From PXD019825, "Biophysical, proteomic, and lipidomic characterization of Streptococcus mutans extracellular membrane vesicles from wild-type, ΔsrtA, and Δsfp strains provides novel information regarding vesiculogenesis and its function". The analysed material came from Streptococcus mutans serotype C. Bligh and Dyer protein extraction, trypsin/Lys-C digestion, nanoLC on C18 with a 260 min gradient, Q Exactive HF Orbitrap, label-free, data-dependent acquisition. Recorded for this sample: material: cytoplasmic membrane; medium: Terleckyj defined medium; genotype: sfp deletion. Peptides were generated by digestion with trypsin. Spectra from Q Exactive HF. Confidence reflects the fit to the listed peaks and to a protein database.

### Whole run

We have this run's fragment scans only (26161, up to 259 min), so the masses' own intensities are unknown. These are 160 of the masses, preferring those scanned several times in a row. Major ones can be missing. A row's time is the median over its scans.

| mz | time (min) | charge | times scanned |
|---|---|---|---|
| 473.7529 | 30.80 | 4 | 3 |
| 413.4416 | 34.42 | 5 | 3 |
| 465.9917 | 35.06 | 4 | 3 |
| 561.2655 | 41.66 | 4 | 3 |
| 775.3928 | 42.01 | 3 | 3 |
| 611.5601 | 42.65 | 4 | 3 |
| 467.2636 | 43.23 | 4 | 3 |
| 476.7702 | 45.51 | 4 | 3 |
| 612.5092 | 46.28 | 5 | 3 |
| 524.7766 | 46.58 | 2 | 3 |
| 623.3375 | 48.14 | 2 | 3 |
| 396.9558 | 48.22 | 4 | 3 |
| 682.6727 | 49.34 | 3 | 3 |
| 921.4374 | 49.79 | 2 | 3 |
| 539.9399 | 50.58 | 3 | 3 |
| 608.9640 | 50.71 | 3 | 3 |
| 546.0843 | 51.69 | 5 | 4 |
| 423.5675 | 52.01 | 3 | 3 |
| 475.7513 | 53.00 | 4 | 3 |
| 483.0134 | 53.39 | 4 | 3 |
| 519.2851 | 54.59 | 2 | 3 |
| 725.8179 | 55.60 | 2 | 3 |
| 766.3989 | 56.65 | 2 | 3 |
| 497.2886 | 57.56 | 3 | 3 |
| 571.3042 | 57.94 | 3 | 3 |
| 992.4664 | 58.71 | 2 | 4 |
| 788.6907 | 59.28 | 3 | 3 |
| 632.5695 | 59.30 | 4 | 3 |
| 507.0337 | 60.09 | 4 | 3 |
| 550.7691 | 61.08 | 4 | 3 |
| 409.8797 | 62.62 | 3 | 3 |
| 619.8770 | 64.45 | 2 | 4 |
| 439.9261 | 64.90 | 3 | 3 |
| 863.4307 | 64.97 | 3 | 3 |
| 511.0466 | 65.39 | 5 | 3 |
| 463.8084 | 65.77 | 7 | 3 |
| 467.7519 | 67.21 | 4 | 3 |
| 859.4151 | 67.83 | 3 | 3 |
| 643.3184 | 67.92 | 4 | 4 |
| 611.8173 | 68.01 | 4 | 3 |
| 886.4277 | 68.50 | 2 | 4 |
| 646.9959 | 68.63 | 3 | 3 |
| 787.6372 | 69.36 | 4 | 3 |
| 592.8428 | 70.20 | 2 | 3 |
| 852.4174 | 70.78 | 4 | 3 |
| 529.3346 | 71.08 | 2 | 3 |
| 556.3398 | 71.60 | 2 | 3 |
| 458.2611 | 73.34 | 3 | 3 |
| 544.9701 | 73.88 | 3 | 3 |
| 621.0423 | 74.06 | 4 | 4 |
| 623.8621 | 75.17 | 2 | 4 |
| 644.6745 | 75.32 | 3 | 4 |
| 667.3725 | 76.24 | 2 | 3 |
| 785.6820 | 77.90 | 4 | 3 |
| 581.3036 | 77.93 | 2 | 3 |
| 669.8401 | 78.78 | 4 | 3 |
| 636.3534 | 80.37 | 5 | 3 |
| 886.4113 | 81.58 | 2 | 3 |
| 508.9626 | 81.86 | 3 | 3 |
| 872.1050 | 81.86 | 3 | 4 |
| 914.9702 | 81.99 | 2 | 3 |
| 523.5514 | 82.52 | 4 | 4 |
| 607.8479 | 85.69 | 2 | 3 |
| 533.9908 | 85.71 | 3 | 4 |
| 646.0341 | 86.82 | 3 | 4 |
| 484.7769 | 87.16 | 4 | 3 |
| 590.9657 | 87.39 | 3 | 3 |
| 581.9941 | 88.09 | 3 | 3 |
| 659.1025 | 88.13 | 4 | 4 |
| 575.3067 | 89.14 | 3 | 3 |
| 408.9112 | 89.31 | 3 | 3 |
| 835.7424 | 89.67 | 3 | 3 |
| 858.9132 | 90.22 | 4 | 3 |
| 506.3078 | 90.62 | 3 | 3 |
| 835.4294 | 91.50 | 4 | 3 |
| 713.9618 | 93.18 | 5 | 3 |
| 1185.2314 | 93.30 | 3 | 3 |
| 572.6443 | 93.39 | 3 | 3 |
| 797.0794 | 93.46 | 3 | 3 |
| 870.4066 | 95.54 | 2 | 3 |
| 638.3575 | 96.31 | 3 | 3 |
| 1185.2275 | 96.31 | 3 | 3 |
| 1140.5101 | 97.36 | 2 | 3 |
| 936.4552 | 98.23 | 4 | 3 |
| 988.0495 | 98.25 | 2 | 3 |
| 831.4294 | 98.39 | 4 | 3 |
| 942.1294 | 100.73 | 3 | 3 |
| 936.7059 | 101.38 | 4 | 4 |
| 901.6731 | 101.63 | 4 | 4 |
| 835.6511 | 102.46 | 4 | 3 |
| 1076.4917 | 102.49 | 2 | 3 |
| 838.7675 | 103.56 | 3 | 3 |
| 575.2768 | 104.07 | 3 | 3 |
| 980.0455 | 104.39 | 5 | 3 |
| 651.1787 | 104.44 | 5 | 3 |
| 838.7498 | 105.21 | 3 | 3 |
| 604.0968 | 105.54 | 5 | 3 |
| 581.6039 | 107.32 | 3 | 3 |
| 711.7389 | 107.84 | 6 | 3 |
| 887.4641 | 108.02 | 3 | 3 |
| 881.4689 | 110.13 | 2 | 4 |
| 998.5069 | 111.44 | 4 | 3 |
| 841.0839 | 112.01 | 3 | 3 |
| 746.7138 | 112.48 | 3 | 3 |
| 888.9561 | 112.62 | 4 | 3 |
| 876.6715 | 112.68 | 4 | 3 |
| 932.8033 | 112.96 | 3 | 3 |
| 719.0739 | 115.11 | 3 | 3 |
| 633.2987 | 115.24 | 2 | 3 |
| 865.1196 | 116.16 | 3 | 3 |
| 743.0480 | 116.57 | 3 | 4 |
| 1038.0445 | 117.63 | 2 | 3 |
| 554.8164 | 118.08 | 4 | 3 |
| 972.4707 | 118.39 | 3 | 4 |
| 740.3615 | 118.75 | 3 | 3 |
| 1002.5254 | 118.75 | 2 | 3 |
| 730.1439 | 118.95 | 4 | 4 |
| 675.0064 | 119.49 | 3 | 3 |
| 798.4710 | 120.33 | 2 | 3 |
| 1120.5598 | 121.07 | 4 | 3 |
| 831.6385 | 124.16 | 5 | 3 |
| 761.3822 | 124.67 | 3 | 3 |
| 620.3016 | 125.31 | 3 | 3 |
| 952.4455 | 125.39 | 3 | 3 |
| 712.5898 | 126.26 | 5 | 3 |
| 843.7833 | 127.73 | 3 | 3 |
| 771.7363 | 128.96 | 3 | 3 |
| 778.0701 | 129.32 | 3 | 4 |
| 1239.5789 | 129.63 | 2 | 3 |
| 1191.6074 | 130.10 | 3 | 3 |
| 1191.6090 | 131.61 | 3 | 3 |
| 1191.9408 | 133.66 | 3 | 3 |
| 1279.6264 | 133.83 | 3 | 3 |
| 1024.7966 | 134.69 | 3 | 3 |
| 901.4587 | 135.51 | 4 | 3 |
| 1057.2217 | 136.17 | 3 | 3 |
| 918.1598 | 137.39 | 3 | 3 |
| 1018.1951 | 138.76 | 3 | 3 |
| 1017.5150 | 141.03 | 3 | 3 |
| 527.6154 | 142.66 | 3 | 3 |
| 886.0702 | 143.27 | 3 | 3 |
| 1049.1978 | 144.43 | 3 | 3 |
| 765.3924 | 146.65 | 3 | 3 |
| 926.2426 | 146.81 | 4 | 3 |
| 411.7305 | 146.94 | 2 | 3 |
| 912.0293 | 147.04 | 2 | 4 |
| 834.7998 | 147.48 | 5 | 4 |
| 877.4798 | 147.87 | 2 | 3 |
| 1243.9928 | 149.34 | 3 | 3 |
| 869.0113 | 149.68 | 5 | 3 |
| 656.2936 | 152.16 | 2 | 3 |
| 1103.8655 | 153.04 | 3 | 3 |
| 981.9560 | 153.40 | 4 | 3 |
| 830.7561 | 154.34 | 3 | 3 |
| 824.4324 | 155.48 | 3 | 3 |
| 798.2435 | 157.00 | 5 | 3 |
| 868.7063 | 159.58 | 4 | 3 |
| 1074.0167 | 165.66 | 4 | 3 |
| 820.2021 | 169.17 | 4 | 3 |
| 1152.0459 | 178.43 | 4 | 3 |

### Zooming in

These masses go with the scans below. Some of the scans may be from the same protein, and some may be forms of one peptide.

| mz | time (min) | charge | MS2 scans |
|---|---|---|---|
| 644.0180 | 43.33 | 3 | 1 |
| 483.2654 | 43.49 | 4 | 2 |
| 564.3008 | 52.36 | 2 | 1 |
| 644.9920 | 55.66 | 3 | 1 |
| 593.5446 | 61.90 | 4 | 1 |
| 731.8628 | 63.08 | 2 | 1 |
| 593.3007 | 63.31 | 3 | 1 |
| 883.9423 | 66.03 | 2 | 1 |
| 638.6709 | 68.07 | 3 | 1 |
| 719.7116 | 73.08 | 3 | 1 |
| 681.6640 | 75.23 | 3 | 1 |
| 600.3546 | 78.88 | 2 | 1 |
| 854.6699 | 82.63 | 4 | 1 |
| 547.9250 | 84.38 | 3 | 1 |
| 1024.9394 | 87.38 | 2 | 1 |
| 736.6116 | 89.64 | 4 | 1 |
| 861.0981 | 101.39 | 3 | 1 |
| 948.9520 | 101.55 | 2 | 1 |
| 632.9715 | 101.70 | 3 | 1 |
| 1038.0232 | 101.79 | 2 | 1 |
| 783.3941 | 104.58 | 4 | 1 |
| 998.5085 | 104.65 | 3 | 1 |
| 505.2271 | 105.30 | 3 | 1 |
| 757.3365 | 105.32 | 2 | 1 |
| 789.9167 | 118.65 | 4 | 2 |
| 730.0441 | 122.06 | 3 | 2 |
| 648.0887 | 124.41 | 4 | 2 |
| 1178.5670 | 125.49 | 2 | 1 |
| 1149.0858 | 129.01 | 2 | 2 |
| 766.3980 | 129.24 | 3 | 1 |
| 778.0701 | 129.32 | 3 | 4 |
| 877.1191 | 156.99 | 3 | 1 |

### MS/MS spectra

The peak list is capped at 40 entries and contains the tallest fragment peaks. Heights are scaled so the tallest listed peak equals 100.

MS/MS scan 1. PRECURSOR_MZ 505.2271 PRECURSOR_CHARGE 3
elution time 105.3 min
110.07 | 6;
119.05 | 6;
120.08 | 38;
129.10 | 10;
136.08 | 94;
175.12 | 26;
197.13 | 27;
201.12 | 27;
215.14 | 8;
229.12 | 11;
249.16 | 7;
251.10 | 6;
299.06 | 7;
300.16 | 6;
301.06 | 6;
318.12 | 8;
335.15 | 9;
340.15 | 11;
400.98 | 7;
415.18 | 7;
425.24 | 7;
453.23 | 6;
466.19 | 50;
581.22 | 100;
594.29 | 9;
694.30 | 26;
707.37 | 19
Proposed peptides: {"EIDLADYLDMC[Carbamidomethyl]R": "highly likely, 90%"}
Source protein: Isoleucine--tRNA ligase (ileS, Q8DVD3)
Interpreted peaks:
- y1 +R, 175.12
- y2 +C[Carbamidomethyl], 335.15
- y3 +M, 466.19
- y4 +D, 581.22
- y5 +L, 694.30
- y2-NH3, 318.12
- b3-H2O, 340.15
- b4-H2O, 453.23
- a2, 215.14
- int(ID-CO), 201.12
- int(ID), 229.12
- int(DLA), 300.16
- int(DLAD), 415.18
- immonium Y, 136.08

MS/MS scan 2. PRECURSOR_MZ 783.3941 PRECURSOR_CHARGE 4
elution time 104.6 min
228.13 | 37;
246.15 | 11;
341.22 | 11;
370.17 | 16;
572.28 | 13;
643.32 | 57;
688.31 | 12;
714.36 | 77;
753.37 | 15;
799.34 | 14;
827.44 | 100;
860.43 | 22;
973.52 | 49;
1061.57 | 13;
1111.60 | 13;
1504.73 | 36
Proposed peptides: {"SGDIKNGDRVNFTVPTGNFGNILAAYYAR": "about even, 60%"}
Source protein: Threonine synthase (thrC, Q8DWH9), if the peptide is right
Interpreted peaks:
- y2 +AR, 246.15
- y4 +YY, 572.28
- y5 +A, 643.32
- y6 +A, 714.36
- y7 +L, 827.44
- y10 +GNI, 1111.60
- int(NI), 228.13
- int(NIL), 341.22
- int(PTGN), 370.17

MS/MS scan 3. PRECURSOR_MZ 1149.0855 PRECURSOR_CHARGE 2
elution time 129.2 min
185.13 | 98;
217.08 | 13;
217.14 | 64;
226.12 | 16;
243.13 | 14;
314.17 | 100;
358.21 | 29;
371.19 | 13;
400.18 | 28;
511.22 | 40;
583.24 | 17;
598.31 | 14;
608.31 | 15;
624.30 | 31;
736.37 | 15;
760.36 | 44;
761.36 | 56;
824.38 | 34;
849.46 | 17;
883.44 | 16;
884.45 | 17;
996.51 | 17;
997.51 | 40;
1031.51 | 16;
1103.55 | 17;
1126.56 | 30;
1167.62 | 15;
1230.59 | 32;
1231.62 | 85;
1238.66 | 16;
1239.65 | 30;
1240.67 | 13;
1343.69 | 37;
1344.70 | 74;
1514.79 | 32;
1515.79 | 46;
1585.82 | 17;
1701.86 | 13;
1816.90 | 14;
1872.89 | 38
Proposed peptides: {"IAELGNDAGIIGAASLAHQFLES": "highly likely, 90%"}
Source protein: Glucokinase (glk, Q8DVE8)
Interpreted peaks:
- y6, 760.36
- y9 +SLA, 1031.51
- y12 +GAA, 1230.59
- y13 +I, 1343.69
- b2 +IA, 185.13
- b3 +E, 314.17
- b6 +LGN, 598.31
- y2-H2O, 217.08
- b9-NH3, 824.38
- int(AELG), 371.19
- int(LGND), 400.18

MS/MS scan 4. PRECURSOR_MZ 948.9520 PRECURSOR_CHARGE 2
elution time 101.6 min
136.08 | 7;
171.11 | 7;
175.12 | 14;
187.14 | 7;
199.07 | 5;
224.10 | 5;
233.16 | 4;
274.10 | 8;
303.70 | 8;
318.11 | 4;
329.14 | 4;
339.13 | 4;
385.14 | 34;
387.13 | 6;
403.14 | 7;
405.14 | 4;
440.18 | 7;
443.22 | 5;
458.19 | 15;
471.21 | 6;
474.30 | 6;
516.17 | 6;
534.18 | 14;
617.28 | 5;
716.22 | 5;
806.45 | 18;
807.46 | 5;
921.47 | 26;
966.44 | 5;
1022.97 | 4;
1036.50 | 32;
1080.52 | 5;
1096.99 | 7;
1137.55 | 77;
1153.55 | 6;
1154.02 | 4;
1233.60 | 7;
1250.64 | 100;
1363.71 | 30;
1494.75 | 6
Proposed peptides: {"ESADMILTDDNFASIVR": "almost certain, 99%"}
Source protein: Cation-transporting P-type ATPase (IGS65_000915, A0AAX1K2Q8)
Interpreted peaks:
- y1 +R, 175.12
- y4 +SIV, 474.30
- y7 +NFA, 806.45
- y8 +D, 921.47
- y9 +D, 1036.50
- y10 +T, 1137.55
- y11 +L, 1250.64
- y12 +I, 1363.71
- y13 +M, 1494.75
- b4, 403.14
- b5 +M, 534.18
- y11-NH3, 1233.60
- b2-H2O, 199.07
- b4-H2O, 385.14
- b5-H2O, 516.17
- int(SAD), 274.10
- int(ADM), 318.11
- int(SADM), 405.14

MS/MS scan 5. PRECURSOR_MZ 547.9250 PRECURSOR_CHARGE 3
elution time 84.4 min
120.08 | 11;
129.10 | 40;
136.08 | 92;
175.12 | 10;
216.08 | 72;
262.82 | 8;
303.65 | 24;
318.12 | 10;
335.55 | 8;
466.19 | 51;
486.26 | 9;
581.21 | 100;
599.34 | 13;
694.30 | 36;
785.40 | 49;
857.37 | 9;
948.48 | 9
Against scan 1, this peptide measures about 128.09 Da heavier. Shared peaks include scan 1's y1, y3, y4 and y5.
Proposed peptides: {"KEIDLADYLDMC[Carbamidomethyl]R": "almost certain, 99%"}
Source protein: Isoleucine--tRNA ligase (ileS, Q8DVD3)
Interpreted peaks:
- y1 +R, 175.12
- y3 +MC[Carbamidomethyl], 466.19
- y4 +D, 581.21
- y5 +L, 694.30
- y6 +Y, 857.37
- b4, 486.26
- b5 +L, 599.34
- b7 +AD, 785.40
- b8 +Y, 948.48
- y2-NH3, 318.12
- immonium Y, 136.08

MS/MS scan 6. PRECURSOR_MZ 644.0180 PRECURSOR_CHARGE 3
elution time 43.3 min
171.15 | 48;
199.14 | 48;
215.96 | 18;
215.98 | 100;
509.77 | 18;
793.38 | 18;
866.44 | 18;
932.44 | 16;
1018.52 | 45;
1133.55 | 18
Proposed peptides: {"VVVSAVGGKDPKDDFAAVR": "about even, 60%"}
Source protein: Threonine synthase (thrC, Q8DWH9), if the peptide is right
Interpreted peaks:
- y7, 793.38
- y9 +PK, 1018.52
- y9++, 509.77
- y10 +D, 1133.55
- y17++, 866.44
- b2 +VV, 199.14
- a2, 171.15

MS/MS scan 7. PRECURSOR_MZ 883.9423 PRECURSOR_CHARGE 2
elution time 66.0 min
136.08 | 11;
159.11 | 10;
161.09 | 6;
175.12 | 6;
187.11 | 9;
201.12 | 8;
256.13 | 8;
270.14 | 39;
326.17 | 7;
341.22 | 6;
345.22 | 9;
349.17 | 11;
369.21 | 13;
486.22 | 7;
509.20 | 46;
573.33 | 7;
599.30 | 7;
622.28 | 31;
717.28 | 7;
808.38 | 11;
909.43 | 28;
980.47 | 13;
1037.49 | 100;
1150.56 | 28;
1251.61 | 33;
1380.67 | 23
Proposed peptides: {"LSSVETLGATSVIC[Carbamidomethyl]SDK": "almost certain, 99%"}
Source protein: Cation-transporting P-type ATPase (IGS65_000915, A0AAX1K2Q8)
Interpreted peaks:
- y3 +SDK, 349.17
- y4 +C[Carbamidomethyl], 509.20
- y5 +I, 622.28
- y7 +SV, 808.38
- y8 +T, 909.43
- y9 +A, 980.47
- y10 +G, 1037.49
- y11 +L, 1150.56
- y12 +T, 1251.61
- y13 +E, 1380.67
- b2 +LS, 201.12
- b3-H2O, 270.14
- b4-H2O, 369.21
- b6-H2O, 599.30
- int(SV-CO), 159.11
- int(SV), 187.11

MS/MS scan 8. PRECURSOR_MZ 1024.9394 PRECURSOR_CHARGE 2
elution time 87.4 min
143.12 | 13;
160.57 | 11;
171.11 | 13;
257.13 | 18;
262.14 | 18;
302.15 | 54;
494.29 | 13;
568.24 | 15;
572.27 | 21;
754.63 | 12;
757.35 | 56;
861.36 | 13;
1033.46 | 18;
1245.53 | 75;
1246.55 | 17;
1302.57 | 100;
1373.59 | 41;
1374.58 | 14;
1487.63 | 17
Proposed peptides: {"GIMMENAGPDFEGQFYDK": "almost certain, 99%"}
Source protein: Isoleucine--tRNA ligase (ileS, Q8DVD3)
Interpreted peaks:
- y2 +DK, 262.14
- y4 +FY, 572.27
- y6 +GQ, 757.35
- y8 +FE, 1033.46
- y10 +PD, 1245.53
- y11 +G, 1302.57
- y12 +A, 1373.59
- y13 +N, 1487.63
- b2 +GI, 171.11
- b3 +M, 302.15
- a2, 143.12

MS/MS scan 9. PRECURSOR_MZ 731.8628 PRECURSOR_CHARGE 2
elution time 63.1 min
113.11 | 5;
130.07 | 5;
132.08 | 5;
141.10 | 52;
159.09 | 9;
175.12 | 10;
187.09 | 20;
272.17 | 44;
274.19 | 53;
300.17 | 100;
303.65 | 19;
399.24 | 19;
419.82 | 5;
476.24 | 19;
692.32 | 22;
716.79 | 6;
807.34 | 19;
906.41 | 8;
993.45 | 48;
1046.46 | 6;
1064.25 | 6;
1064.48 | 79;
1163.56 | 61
Proposed peptides: {"LWVASVDTDSDVR": "almost certain, 99%"}
Source protein: Isoleucine--tRNA ligase (ileS, Q8DVD3)
Interpreted peaks:
- y1 +R, 175.12
- y2 +V, 274.19
- y4 +SD, 476.24
- y6 +TD, 692.32
- y7 +D, 807.34
- y8 +V, 906.41
- y9 +S, 993.45
- y10 +A, 1064.48
- y11 +V, 1163.56
- b2 +LW, 300.17
- b3 +V, 399.24
- y10-H2O, 1046.46
- a2, 272.17
- immonium W, 159.09

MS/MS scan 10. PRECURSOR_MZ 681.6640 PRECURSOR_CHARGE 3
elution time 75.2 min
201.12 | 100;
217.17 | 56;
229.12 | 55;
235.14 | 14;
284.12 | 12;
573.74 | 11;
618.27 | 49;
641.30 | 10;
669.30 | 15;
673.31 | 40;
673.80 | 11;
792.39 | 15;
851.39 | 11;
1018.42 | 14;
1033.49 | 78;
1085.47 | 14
Proposed peptides: {"DLLPEGFTHPGSPNGEFTK": "about even, 60%"}
Source protein: Isoleucine--tRNA ligase (ileS, Q8DVD3), if the peptide is right
Interpreted peaks:
- y7, 792.39
- y10 +PGS, 1033.49
- y16++, 851.39
- b2 +DL, 229.12
- a2, 201.12
- int(PEG), 284.12
- int(PEGFTH), 669.30

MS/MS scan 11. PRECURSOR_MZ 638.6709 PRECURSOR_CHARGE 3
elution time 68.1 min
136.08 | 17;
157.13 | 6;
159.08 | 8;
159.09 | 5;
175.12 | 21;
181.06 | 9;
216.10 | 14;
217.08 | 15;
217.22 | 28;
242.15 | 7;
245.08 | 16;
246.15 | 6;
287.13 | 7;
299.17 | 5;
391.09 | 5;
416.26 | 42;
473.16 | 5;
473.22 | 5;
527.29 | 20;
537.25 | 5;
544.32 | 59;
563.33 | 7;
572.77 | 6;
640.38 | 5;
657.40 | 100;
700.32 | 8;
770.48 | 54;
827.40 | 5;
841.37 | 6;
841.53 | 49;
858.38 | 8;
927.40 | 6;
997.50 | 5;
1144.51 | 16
Proposed peptides: {"DENNKVSASQAILQGLAR": "almost certain, 99%"}
Source protein: a variant or close relative of Threonine synthase (thrC, Q8DWH9)
Interpreted peaks:
- y1 +R, 175.12
- y2 +A, 246.15
- y4 +GL, 416.26
- y5 +Q, 544.32
- y6 +L, 657.40
- y7 +I, 770.48
- y8 +A, 841.53
- b2 +DE, 245.08
- b4 +NN, 473.16
- b6 +KV, 700.32
- b8 +SA, 858.38
- b9++ +S, 473.22
- b10++ +Q, 537.25
- b11 +A, 1144.51
- b11++, 572.77
- y5-NH3, 527.29
- y6-NH3, 640.38
- b8-NH3, 841.37
- b9-H2O, 927.40
- a2, 217.08
- int(SA), 159.08
- int(SQ), 216.10
- int(LQ), 242.15
- int(ASQ), 287.13
- int(LQG), 299.17

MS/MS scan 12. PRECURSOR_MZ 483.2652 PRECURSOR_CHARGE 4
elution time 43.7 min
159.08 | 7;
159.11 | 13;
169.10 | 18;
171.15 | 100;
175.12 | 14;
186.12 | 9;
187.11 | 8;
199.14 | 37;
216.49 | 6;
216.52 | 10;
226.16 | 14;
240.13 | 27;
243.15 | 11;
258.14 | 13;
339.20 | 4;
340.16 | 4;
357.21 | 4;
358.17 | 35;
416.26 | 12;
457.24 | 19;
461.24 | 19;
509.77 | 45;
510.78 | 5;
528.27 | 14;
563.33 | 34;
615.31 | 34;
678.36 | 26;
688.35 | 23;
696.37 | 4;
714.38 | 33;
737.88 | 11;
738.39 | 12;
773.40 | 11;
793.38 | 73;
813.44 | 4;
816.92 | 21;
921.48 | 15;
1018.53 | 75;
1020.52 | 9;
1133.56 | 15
Proposed peptides: {"VVVSAVGGKDPKDDFAAVR": "almost certain, 99%"}
Source protein: Threonine synthase (thrC, Q8DWH9)
Interpreted peaks:
- y1 +R, 175.12
- y4 +AAV, 416.26
- y5 +F, 563.33
- y6 +D, 678.36
- y7 +D, 793.38
- y8 +K, 921.48
- y8++, 461.24
- y9 +P, 1018.53
- y9++, 509.77
- y10 +D, 1133.56
- y13++ +GGK, 688.35
- y14++ +V, 737.88
- y15++ +A, 773.40
- y16++ +S, 816.92
- b2 +VV, 199.14
- a2, 171.15
- int(SA), 159.08
- int(VS-CO), 159.11
- int(VS-H2O), 169.10
- int(GK), 186.12
- int(VS), 187.11
- int(PK), 226.16
- int(VSA-H2O), 240.13
- int(GGK), 243.15
- int(VSA), 258.14
- int(VVSA), 357.21
- int(GGKD), 358.17
- y14++ 13C, 738.39

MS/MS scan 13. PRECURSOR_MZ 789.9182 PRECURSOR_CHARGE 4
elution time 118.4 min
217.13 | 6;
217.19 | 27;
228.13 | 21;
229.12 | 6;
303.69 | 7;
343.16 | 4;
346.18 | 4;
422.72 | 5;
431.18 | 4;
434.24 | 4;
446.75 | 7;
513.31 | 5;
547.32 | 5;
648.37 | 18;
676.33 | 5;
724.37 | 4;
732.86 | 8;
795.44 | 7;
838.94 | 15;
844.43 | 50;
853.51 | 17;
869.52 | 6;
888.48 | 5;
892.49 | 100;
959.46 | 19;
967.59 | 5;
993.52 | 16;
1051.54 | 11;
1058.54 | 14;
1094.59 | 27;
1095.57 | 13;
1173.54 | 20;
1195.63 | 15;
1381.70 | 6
Proposed peptides: {"VKDGKDILDTDTYIVVWTTTPFTITASR": "highly likely, 90%"}
Source protein: Isoleucine--tRNA ligase (ileS, Q8DVD3)
Interpreted peaks:
- y4, 434.24
- y5 +I, 547.32
- y6 +T, 648.37
- y7 +F, 795.44
- y8 +P, 892.49
- y8++, 446.75
- y9 +T, 993.52
- y10 +T, 1094.59
- y11 +T, 1195.63
- y12 +W, 1381.70
- b8, 869.52
- b13++, 732.86
- b15++ +IV, 838.94
- b16++ +V, 888.48
- int(DI), 229.12
- int(TPF), 346.18

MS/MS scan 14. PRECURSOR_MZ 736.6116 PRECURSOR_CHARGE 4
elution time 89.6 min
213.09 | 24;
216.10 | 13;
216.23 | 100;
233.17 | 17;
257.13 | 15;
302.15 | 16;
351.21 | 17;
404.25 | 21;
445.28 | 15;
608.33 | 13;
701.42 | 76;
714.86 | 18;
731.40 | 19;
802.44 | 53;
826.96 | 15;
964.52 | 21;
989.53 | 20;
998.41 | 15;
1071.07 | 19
Proposed peptides: {"GIMMENAGPDFEGQFYDKVLPTVKEK": "about even, 60%"}
Source protein: Isoleucine--tRNA ligase (ileS, Q8DVD3), if the peptide is right
Interpreted peaks:
- y3 +KEK, 404.25
- y6 +PTV, 701.42
- y6++, 351.21
- y16++, 964.52
- b3 +GIM, 302.15
- b10-H2O, 998.41

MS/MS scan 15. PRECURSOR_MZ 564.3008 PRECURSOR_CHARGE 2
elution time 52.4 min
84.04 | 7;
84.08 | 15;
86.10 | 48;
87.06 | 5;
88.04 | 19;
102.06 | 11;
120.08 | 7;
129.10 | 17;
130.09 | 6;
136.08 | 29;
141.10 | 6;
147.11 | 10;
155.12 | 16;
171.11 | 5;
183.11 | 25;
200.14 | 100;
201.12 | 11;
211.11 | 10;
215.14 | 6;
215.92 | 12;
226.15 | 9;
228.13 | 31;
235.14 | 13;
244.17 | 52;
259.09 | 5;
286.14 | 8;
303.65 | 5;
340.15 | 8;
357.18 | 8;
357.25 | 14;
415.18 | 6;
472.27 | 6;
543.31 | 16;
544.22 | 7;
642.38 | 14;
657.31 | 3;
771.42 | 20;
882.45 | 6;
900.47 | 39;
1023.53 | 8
Proposed peptides: {"NLEEVADLPK": "almost certain, 99%"}
Source protein: Cation-transporting P-type ATPase (IGS65_000915, A0AAX1K2Q8)
Interpreted peaks:
- y1 +K, 147.11
- y2 +P, 244.17
- y3 +L, 357.25
- y4 +D, 472.27
- y5 +A, 543.31
- y6 +V, 642.38
- y7 +E, 771.42
- y8 +E, 900.47
- b2 +NL, 228.13
- b3 +E, 357.18
- y1-H2O, 129.10
- y1-NH3, 130.09
- y2-H2O, 226.15
- y8-H2O, 882.45
- b2-NH3, 211.11
- b3-NH3, 340.15
- a1, 87.06
- a2, 200.14
- int(VA), 171.11
- int(EE), 259.09
- int(VAD), 286.14
- int(EVAD), 415.18
- immonium E-H2O, 84.04
- immonium K-NH3, 84.08
- immonium L/I, 86.10
- immonium D, 88.04
- immonium E, 102.06

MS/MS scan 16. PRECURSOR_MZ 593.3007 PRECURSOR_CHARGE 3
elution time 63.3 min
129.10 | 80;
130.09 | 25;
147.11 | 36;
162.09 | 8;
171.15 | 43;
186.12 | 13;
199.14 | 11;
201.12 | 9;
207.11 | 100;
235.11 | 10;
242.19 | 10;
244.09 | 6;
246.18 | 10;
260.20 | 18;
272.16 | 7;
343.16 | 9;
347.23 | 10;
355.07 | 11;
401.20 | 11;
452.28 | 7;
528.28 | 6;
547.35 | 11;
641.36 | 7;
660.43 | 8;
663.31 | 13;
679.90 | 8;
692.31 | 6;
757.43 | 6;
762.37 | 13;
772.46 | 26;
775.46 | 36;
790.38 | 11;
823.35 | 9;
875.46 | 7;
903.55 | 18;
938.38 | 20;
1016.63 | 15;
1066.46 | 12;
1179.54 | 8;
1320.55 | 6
Proposed peptides: {"VVTGLELKDMSDDDLK": "almost certain, 99%"}
Source protein: Cation-transporting P-type ATPase (IGS65_000915, A0AAX1K2Q8)
Interpreted peaks:
- y1 +K, 147.11
- y2 +L, 260.20
- y6, 692.31
- y7 +M, 823.35
- y8 +D, 938.38
- y9 +K, 1066.46
- y14++, 790.38
- b2 +VV, 199.14
- y1-H2O, 129.10
- y1-NH3, 130.09
- y2-H2O, 242.19
- a2, 171.15
- int(TGL), 272.16
- int(TGLE), 401.20

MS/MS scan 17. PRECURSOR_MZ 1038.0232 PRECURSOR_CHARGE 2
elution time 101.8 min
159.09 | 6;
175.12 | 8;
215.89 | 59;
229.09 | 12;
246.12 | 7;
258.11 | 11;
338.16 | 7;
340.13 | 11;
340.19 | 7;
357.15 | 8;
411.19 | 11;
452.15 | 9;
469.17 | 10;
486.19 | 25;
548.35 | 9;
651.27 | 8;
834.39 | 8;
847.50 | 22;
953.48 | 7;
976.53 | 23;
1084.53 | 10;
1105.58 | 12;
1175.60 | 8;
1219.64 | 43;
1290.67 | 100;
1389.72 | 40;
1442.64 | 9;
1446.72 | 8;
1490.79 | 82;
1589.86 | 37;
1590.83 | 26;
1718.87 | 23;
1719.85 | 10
Proposed peptides: {"NNQEVTVANEEGLEFLLR": "almost certain, 99%"}
Source protein: Cation-transporting P-type ATPase (IGS65_000915, A0AAX1K2Q8)
Interpreted peaks:
- y1 +R, 175.12
- y4 +FLL, 548.35
- y7 +GLE, 847.50
- y8 +E, 976.53
- y9 +E, 1105.58
- y10 +N, 1219.64
- y11 +A, 1290.67
- y12 +V, 1389.72
- y13 +T, 1490.79
- y14 +V, 1589.86
- y15 +E, 1718.87
- b2 +NN, 229.09
- b3 +Q, 357.15
- b4 +E, 486.19
- b3-NH3, 340.13
- b4-NH3, 469.17
- int(QE), 258.11

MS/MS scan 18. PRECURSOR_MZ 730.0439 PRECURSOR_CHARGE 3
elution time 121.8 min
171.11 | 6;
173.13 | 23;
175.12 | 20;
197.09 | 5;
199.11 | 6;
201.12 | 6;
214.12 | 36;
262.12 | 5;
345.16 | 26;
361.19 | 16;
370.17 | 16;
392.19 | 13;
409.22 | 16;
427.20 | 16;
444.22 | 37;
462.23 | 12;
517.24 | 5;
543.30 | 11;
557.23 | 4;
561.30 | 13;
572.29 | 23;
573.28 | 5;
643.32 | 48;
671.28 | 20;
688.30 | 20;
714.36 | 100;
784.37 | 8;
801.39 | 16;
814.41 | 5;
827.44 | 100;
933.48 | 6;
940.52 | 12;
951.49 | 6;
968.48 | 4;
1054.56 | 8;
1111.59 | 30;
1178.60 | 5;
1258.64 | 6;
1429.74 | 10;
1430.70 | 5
Proposed peptides: {"VNFTVPTGNFGNILAAYYAR": "almost certain, 99%"}
Source protein: Threonine synthase (thrC, Q8DWH9)
Interpreted peaks:
- y1 +R, 175.12
- y3 +YA, 409.22
- y4 +Y, 572.29
- y5 +A, 643.32
- y6 +A, 714.36
- y7 +L, 827.44
- y8 +I, 940.52
- y9 +N, 1054.56
- y10 +G, 1111.59
- y11 +F, 1258.64
- y13 +GN, 1429.74
- y15++ +PT, 814.41
- b2 +VN, 214.12
- b3 +F, 361.19
- b4 +T, 462.23
- b5 +V, 561.30
- y3-NH3, 392.19
- b2-NH3, 197.09
- b4-H2O, 444.22
- b5-H2O, 543.30
- int(PT-CO), 171.11
- int(TV-CO), 173.13
- int(PT), 199.11
- int(TV), 201.12
- int(NF), 262.12
- int(PTGN), 370.17
- int(PTGNF), 517.24

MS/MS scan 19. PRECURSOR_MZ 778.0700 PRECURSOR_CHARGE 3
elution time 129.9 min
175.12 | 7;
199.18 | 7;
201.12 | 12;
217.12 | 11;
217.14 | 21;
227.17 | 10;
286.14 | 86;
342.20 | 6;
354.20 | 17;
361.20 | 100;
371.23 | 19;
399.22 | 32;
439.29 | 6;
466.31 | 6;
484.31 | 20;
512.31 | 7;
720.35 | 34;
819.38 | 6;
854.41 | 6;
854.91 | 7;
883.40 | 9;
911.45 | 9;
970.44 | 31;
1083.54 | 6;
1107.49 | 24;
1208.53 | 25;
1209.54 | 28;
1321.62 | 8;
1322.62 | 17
Proposed peptides: {"LGDLLLASEVITHSYPFDWR": "almost certain, 99%"}
Source protein: Isoleucine--tRNA ligase (ileS, Q8DVD3)
Interpreted peaks:
- y1 +R, 175.12
- y2 +W, 361.20
- y5 +PFD, 720.35
- y6 +Y, 883.40
- y7 +S, 970.44
- y8 +H, 1107.49
- y9 +T, 1208.53
- y10 +I, 1321.62
- y14++, 854.41
- b3 +LGD, 286.14
- b4 +L, 399.22
- b5 +L, 512.31
- a4, 371.23
- a5, 484.31
- int(LL-CO), 199.18
- int(LL), 227.17
- y14++ 13C, 854.91
- y9 13C, 1209.54

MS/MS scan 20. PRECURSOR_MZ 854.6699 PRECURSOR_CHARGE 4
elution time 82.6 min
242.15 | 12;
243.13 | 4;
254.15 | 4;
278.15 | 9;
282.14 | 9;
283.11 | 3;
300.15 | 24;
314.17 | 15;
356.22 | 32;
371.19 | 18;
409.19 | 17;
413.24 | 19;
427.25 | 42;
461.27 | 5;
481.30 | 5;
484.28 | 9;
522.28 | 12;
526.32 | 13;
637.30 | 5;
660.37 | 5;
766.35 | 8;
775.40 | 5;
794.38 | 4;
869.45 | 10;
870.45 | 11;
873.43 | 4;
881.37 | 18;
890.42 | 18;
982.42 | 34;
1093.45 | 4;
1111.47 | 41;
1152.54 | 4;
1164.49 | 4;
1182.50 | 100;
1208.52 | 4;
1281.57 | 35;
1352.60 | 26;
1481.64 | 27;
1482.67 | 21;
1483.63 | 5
Proposed peptides: {"IQELQMTTQVGDNTHVVAIEGNFDDAQTNVK": "about even, 60%"}
Source protein: Threonine synthase (thrC, Q8DWH9), if the peptide is right
Interpreted peaks:
- y4, 461.27
- y6 +AQ, 660.37
- y7 +D, 775.40
- y8 +D, 890.42
- y29++++, 794.38
- b2 +IQ, 242.15
- b3 +E, 371.19
- b4 +L, 484.28
Likely also present: LIEAVAETDEDLMMK (2+), giving y2 278.15, b3 356.22, y3 409.19, b4 427.25, y4 522.28, b5 526.32, y5 637.30, y7 881.37, y8 982.42, y9 1111.47, y10 1182.50, y11 1281.57

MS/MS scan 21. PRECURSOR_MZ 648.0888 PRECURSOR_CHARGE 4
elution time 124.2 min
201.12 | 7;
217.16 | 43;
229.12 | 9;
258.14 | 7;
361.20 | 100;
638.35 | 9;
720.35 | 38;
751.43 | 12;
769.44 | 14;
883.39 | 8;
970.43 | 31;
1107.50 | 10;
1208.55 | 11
Against scan 19, the neutral mass is about 257.14 Da heavier. The peaks in common include scan 19's y2, y5, y6, y7, y8 and y9. Shifted by that mass: that scan's b5 to 769.44 (b7 here).
Proposed peptides: {"EKLGDLLLASEVITHSYPFDWR": "highly likely, 90%"}
Source protein: Isoleucine--tRNA ligase (ileS, Q8DVD3)
Interpreted peaks:
- y2 +WR, 361.20
- y5 +PFD, 720.35
- y6 +Y, 883.39
- y7 +S, 970.43
- y8 +H, 1107.50
- y9 +T, 1208.55
- b2 +EK, 258.14
- b7, 769.44
- b6-H2O, 638.35
- b7-H2O, 751.43
- int(DL-CO), 201.12
- int(DL), 229.12

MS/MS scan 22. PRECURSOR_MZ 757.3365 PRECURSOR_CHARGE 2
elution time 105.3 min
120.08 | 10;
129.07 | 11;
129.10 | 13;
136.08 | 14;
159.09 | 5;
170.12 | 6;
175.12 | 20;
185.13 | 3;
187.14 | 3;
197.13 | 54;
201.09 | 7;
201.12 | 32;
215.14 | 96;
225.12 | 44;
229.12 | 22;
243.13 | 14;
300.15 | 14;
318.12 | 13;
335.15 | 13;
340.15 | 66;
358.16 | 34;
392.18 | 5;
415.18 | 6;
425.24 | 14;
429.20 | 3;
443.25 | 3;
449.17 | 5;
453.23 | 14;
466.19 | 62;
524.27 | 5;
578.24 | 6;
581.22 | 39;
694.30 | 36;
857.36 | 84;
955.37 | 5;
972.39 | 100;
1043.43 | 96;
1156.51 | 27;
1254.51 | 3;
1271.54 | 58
Same neutral mass as scan 1, at another charge and at about the same time. The peaks in common include that scan's y1, y2, y3, y4 and y5.
Proposed peptides: {"EIDLADYLDMC[Carbamidomethyl]R": "almost certain, 99%"}
Source protein: Isoleucine--tRNA ligase (ileS, Q8DVD3)
Interpreted peaks:
- y1 +R, 175.12
- y2 +C[Carbamidomethyl], 335.15
- y3 +M, 466.19
- y4 +D, 581.22
- y5 +L, 694.30
- y6 +Y, 857.36
- y7 +D, 972.39
- y8 +A, 1043.43
- y9 +L, 1156.51
- y10 +D, 1271.54
- b2 +EI, 243.13
- b3 +D, 358.16
- y2-NH3, 318.12
- y3-NH3, 449.17
- y10-NH3, 1254.51
- b2-H2O, 225.12
- b3-H2O, 340.15
- b4-H2O, 453.23
- b5-H2O, 524.27
- a2, 215.14
- int(LA), 185.13
- int(ID-CO), 201.12
- int(ID), 229.12
- int(DLA), 300.15
- int(DYL), 392.18
- int(DLAD), 415.18
- immonium Y, 136.08

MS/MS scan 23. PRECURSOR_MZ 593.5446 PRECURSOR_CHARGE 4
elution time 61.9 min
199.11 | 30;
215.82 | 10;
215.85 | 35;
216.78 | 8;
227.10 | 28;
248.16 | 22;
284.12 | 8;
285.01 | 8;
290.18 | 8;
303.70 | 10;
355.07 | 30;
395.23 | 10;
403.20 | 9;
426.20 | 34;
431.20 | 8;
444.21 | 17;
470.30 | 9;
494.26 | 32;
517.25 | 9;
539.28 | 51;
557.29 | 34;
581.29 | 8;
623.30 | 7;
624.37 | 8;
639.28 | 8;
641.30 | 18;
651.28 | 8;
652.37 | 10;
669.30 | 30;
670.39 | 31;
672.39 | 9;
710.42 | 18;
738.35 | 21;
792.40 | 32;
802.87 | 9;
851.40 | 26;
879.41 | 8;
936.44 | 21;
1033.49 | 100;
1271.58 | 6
Proposed peptides: {"EAKDLLPEGFTHPGSPNGEFTK": "almost certain, 99%"}
Source protein: Isoleucine--tRNA ligase (ileS, Q8DVD3)
Interpreted peaks:
- y2 +TK, 248.16
- y3 +F, 395.23
- y5 +GE, 581.29
- y7 +PN, 792.40
- y8 +S, 879.41
- y9 +G, 936.44
- y10 +P, 1033.49
- y10++, 517.25
- y12 +TH, 1271.58
- y14++ +GF, 738.35
- y15++ +E, 802.87
- y16++ +P, 851.40
- b4, 444.21
- b5 +L, 557.29
- b6 +L, 670.39
- b4-H2O, 426.20
- b5-H2O, 539.28
- b6-H2O, 652.37
- int(PE-CO), 199.11
- int(PE), 227.10
- int(PEG), 284.12
- int(KDLL), 470.30
- int(PEGFTH), 669.30

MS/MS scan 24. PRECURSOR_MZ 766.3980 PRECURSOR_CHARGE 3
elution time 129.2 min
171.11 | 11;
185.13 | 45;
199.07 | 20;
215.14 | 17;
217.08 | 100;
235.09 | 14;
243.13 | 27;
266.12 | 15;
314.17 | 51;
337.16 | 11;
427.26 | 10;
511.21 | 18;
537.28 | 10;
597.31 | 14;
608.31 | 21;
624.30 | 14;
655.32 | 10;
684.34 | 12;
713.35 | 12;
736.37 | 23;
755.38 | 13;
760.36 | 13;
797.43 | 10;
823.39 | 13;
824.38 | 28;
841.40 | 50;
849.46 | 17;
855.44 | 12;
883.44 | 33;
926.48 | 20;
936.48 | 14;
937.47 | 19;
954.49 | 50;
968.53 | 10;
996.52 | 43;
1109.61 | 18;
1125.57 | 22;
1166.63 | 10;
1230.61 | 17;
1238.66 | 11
Same neutral mass as scan 3, at another charge and at about the same time. Shared peaks include scan 3's b2, b3, y6 and y12.
Proposed peptides: {"IAELGNDAGIIGAASLAHQFLES": "highly likely, 90%"}
Source protein: Glucokinase (glk, Q8DVE8)
Interpreted peaks:
- y2 +ES, 235.09
- y6, 760.36
- y12, 1230.61
- b2 +IA, 185.13
- b3 +E, 314.17
- b4 +L, 427.26
- b7 +GND, 713.35
- b9 +AG, 841.40
- b10 +I, 954.49
- y2-H2O, 217.08
- b9-H2O, 823.39
- b9-NH3, 824.38
- b10-H2O, 936.48
- b10-NH3, 937.47
- int(LG), 171.11
- int(EL-CO), 215.14
- int(EL), 243.13
- int(HQ), 266.12
- int(AHQ), 337.16

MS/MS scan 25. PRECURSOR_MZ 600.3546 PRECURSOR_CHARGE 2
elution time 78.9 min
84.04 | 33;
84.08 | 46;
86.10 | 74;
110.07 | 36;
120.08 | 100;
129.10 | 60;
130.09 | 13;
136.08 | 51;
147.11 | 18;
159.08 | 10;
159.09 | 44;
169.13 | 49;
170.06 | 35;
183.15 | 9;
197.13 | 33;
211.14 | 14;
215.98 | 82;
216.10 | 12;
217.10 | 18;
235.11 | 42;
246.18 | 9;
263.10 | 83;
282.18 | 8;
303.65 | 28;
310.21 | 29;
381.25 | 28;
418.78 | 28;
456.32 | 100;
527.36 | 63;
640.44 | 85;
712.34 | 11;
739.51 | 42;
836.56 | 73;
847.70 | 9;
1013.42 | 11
Proposed peptides: {"FDTPVIAPLVK": "almost certain, 99%"}
Source protein: Threonine synthase (thrC, Q8DWH9)
Interpreted peaks:
- y1 +K, 147.11
- y2 +V, 246.18
- y4 +PL, 456.32
- y5 +A, 527.36
- y6 +I, 640.44
- y7 +V, 739.51
- y8 +P, 836.56
- y8++, 418.78
- b2 +FD, 263.10
- y1-H2O, 129.10
- y1-NH3, 130.09
- a2, 235.11
- int(PV-CO), 169.13
- int(PL-CO), 183.15
- int(PV), 197.13
- int(PL), 211.14
- int(IAP), 282.18
- int(PVI), 310.21
- int(PVIA), 381.25
- immonium K-NH3, 84.08
- immonium L/I, 86.10
- immonium F, 120.08

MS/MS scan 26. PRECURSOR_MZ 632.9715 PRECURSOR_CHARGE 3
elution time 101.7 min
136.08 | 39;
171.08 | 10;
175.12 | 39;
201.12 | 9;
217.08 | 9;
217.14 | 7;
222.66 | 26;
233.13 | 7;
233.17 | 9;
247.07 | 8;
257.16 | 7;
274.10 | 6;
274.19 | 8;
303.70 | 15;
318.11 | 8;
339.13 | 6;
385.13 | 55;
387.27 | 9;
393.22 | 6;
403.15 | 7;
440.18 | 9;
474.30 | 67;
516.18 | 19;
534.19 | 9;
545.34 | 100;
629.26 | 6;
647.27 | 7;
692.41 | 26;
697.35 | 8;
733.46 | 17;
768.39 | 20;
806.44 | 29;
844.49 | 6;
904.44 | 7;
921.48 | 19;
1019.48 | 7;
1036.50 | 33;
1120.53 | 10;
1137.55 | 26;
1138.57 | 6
Same neutral mass as scan 4, at another charge and at about the same time. Shared peaks include that scan's b4, b5, y1, y4, y7, y8, y9 and y10.
Proposed peptides: {"ESADMILTDDNFASIVR": "almost certain, 99%"}
Source protein: Cation-transporting P-type ATPase (IGS65_000915, A0AAX1K2Q8)
Interpreted peaks:
- y1 +R, 175.12
- y2 +V, 274.19
- y3 +I, 387.27
- y4 +S, 474.30
- y5 +A, 545.34
- y6 +F, 692.41
- y7 +N, 806.44
- y8 +D, 921.48
- y9 +D, 1036.50
- y10 +T, 1137.55
- b2 +ES, 217.08
- b4 +AD, 403.15
- b5 +M, 534.19
- b6 +I, 647.27
- y2-NH3, 257.16
- y9-NH3, 1019.48
- y10-NH3, 1120.53
- b4-H2O, 385.13
- b5-H2O, 516.18
- b6-H2O, 629.26
- int(SI), 201.12
- int(DM), 247.07
- int(SAD), 274.10
- int(ADM), 318.11

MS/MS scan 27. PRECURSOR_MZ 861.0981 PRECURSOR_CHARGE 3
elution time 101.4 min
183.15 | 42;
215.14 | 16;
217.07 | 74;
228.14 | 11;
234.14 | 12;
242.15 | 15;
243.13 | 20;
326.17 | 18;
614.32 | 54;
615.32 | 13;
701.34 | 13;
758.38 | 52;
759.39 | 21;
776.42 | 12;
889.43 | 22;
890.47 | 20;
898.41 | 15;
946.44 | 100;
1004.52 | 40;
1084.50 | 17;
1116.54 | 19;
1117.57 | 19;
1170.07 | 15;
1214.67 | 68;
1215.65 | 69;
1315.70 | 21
Proposed peptides: {"LELYNLTKEDFVGIGMGSPGAVDR": "highly likely, 90%"}
Source protein: Glucokinase (glk, Q8DVE8)
Interpreted peaks:
- y6, 614.32
- y7 +S, 701.34
- y8 +G, 758.38
- y9 +M, 889.43
- y10 +G, 946.44
- y12 +GI, 1116.54
- y22++, 1170.07
- b2 +LE, 243.13
- b5-H2O, 615.32
- a2, 215.14
- int(NL), 228.14

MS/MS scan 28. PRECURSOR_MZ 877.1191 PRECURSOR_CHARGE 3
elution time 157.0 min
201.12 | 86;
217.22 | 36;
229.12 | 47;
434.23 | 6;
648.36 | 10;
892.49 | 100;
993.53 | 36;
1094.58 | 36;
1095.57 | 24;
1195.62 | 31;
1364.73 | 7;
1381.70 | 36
Against scan 13, the neutral mass is about 527.31 Da lighter. The peaks in common include that scan's y4, y6, y8, y9, y10, y11 and y12.
Proposed peptides: {"DILDTDTYIVVWTTTPFTITASR": "highly likely, 90%"}
Source protein: Isoleucine--tRNA ligase (ileS, Q8DVD3)
Interpreted peaks:
- y4, 434.23
- y6 +TI, 648.36
- y8 +PF, 892.49
- y9 +T, 993.53
- y10 +T, 1094.58
- y11 +T, 1195.62
- y12 +W, 1381.70
- b2 +DI, 229.12
- a2, 201.12

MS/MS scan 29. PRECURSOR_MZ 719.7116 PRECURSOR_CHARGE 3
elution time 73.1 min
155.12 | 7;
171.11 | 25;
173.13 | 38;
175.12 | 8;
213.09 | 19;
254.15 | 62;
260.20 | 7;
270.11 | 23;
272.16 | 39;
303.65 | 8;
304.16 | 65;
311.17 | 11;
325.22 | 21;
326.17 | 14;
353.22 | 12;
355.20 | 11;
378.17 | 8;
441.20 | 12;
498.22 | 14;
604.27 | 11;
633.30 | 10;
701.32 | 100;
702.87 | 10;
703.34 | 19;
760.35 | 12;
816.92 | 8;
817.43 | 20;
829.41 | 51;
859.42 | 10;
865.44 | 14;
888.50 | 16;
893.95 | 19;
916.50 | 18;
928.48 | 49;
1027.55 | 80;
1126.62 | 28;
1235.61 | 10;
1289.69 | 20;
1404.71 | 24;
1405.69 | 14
Proposed peptides: {"GLTVGPDIDYVVVKPANDER": "almost certain, 99%"}
Source protein: Isoleucine--tRNA ligase (ileS, Q8DVD3)
Interpreted peaks:
- y1 +R, 175.12
- y2 +E, 304.16
- y5 +AND, 604.27
- y6 +P, 701.32
- y7 +K, 829.41
- y8 +V, 928.48
- y9 +V, 1027.55
- y10 +V, 1126.62
- y11 +Y, 1289.69
- y12 +D, 1404.71
- y12++, 702.87
- y14++ +DI, 816.92
- y15++ +P, 865.44
- y16++ +G, 893.95
- b2 +GL, 171.11
- b3 +T, 272.16
- b3-H2O, 254.15
- b4-H2O, 353.22
- int(PD), 213.09
- int(GPD), 270.11
- int(VKP), 325.22
- int(PDI), 326.17
- int(TVGP), 355.20
- int(DYV), 378.17
- int(PDID), 441.20

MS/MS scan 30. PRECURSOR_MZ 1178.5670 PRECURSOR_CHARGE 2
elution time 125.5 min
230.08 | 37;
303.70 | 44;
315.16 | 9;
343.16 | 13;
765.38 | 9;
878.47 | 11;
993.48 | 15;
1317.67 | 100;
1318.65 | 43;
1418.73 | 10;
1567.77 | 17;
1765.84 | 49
Proposed peptides: {"DGGLFTPTSYPQVDLDFDQLK": "highly likely, 90%"}
Source protein: Threonine synthase (thrC, Q8DWH9)
Interpreted peaks:
- y6, 765.38
- y7 +L, 878.47
- y8 +D, 993.48
- y11 +PQV, 1317.67
- y13 +SY, 1567.77
- y15 +PT, 1765.84
- b3 +DGG, 230.08
- b4 +L, 343.16
- a4, 315.16

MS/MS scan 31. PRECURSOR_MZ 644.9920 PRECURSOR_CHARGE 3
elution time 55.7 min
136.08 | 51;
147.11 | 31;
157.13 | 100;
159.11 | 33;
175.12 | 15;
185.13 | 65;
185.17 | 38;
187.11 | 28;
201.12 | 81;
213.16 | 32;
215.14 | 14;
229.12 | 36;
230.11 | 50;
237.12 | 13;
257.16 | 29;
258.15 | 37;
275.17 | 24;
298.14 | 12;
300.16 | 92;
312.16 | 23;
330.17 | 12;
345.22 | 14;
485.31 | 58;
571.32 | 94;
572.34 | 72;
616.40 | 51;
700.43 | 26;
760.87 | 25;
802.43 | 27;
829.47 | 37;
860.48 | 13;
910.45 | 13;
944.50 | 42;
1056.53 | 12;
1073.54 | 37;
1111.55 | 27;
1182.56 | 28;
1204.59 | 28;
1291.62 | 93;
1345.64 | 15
Proposed peptides: {"IADLTQSMEDEKSPLQK": "almost certain, 99%"}
Source protein: Cation-transporting P-type ATPase (IGS65_000915, A0AAX1K2Q8)
Interpreted peaks:
- y1 +K, 147.11
- y2 +Q, 275.17
- y4 +PL, 485.31
- y5 +S, 572.34
- y6 +K, 700.43
- y7 +E, 829.47
- y8 +D, 944.50
- y9 +E, 1073.54
- y10 +M, 1204.59
- y11 +S, 1291.62
- y13++ +TQ, 760.87
- y16++ +ADL, 910.45
- b2 +IA, 185.13
- b3 +D, 300.16
- y2-H2O, 257.16
- y2-NH3, 258.15
- y9-NH3, 1056.53
- a2, 157.13
- int(DL-CO), 201.12
- int(LT), 215.14
- int(DL), 229.12
- int(TQ), 230.11
- int(DLT-H2O), 312.16
- int(DLT), 330.17

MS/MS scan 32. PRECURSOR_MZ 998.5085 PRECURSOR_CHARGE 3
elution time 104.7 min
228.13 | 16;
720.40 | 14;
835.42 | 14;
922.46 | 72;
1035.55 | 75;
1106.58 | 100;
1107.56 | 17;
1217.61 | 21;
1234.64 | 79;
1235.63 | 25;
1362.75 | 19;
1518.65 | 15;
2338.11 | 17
Proposed peptides: {"VVTGLELKDMSDDDLKQALSDEVVFAR": "highly likely, 90%"}
Source protein: Cation-transporting P-type ATPase (IGS65_000915, A0AAX1K2Q8)
Interpreted peaks:
- y6, 720.40
- y7 +D, 835.42
- y8 +S, 922.46
- y9 +L, 1035.55
- y10 +A, 1106.58
- y11 +Q, 1234.64
- y12 +K, 1362.75
- y11-NH3, 1217.61

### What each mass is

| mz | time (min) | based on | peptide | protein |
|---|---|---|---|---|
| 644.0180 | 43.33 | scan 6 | VVVSAVGGKDPKDDFAAVR (uncertain) | thrC, if the peptide is right |
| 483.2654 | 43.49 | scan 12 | VVVSAVGGKDPKDDFAAVR | thrC |
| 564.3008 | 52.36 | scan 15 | NLEEVADLPK | Cation-transporting P-type ATPase (A0AAX1K2Q8) |
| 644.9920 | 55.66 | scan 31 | IADLTQSMEDEKSPLQK | Cation-transporting P-type ATPase (A0AAX1K2Q8) |
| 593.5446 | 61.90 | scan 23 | EAKDLLPEGFTHPGSPNGEFTK | ileS |
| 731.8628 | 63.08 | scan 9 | LWVASVDTDSDVR | ileS |
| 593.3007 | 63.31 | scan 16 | VVTGLELKDMSDDDLK | Cation-transporting P-type ATPase (A0AAX1K2Q8) |
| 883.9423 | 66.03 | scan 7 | LSSVETLGATSVIC[Carbamidomethyl]SDK | Cation-transporting P-type ATPase (A0AAX1K2Q8) |
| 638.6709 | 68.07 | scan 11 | DENNKVSASQAILQGLAR | a variant or close relative of thrC |
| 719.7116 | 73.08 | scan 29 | GLTVGPDIDYVVVKPANDER | ileS |
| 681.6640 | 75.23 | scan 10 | DLLPEGFTHPGSPNGEFTK (uncertain) | ileS, if the peptide is right |
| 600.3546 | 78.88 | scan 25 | FDTPVIAPLVK | thrC |
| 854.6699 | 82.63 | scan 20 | IQELQMTTQVGDNTHVVAIEGNFDDAQTNVK (uncertain) | thrC, if the peptide is right |
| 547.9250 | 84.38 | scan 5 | KEIDLADYLDMC[Carbamidomethyl]R | ileS |
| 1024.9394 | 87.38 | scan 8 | GIMMENAGPDFEGQFYDK | ileS |
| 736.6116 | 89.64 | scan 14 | GIMMENAGPDFEGQFYDKVLPTVKEK (uncertain) | ileS, if the peptide is right |
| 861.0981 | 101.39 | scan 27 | LELYNLTKEDFVGIGMGSPGAVDR | glk |
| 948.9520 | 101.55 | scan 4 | ESADMILTDDNFASIVR | Cation-transporting P-type ATPase (A0AAX1K2Q8) |
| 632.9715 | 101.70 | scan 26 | ESADMILTDDNFASIVR | Cation-transporting P-type ATPase (A0AAX1K2Q8) |
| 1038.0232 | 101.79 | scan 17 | NNQEVTVANEEGLEFLLR | Cation-transporting P-type ATPase (A0AAX1K2Q8) |
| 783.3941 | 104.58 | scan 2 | SGDIKNGDRVNFTVPTGNFGNILAAYYAR (uncertain) | thrC, if the peptide is right |
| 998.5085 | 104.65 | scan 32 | VVTGLELKDMSDDDLKQALSDEVVFAR | Cation-transporting P-type ATPase (A0AAX1K2Q8) |
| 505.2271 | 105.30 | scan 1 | EIDLADYLDMC[Carbamidomethyl]R | ileS |
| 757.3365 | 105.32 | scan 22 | EIDLADYLDMC[Carbamidomethyl]R | ileS |
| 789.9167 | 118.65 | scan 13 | VKDGKDILDTDTYIVVWTTTPFTITASR | ileS |
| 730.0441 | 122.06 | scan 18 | VNFTVPTGNFGNILAAYYAR | thrC |
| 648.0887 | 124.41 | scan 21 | EKLGDLLLASEVITHSYPFDWR | ileS |
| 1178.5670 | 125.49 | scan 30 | DGGLFTPTSYPQVDLDFDQLK | thrC |
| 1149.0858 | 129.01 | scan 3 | IAELGNDAGIIGAASLAHQFLES | glk |
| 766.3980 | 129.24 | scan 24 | IAELGNDAGIIGAASLAHQFLES | glk |
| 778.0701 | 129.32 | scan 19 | LGDLLLASEVITHSYPFDWR | ileS |
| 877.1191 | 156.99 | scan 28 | DILDTDTYIVVWTTTPFTITASR | ileS |

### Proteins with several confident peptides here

- Scans 1, 5, 8, 9, 13, 19, 21, 22, 23, 28 and 29: 10 peptides of Isoleucine--tRNA ligase (ileS, Q8DVD3). These scans cover residues 113-125, 214-261, 354-371, 378-399, 499-520 and 620-632 of its 930 residues. Scans 10 and 14 may belong here too.
- Scans 3, 24 and 27: 2 peptides of Glucokinase (glk, Q8DVE8). These scans cover residues 55-78 and 301-323 of its 323 residues.
- Scans 4, 7, 15, 16, 17, 26, 31 and 32: 7 peptides of Cation-transporting P-type ATPase (IGS65_000915, A0AAX1K2Q8). These scans cover residues 228-244, 320-336, 373-390, 525-534, 606-632 and 684-700 of its 930 residues.
- Scans 11, 12, 18, 25 and 30: 5 peptides of Threonine synthase (thrC, Q8DWH9) or of its close relatives. Scans 2, 6 and 20 may belong here too.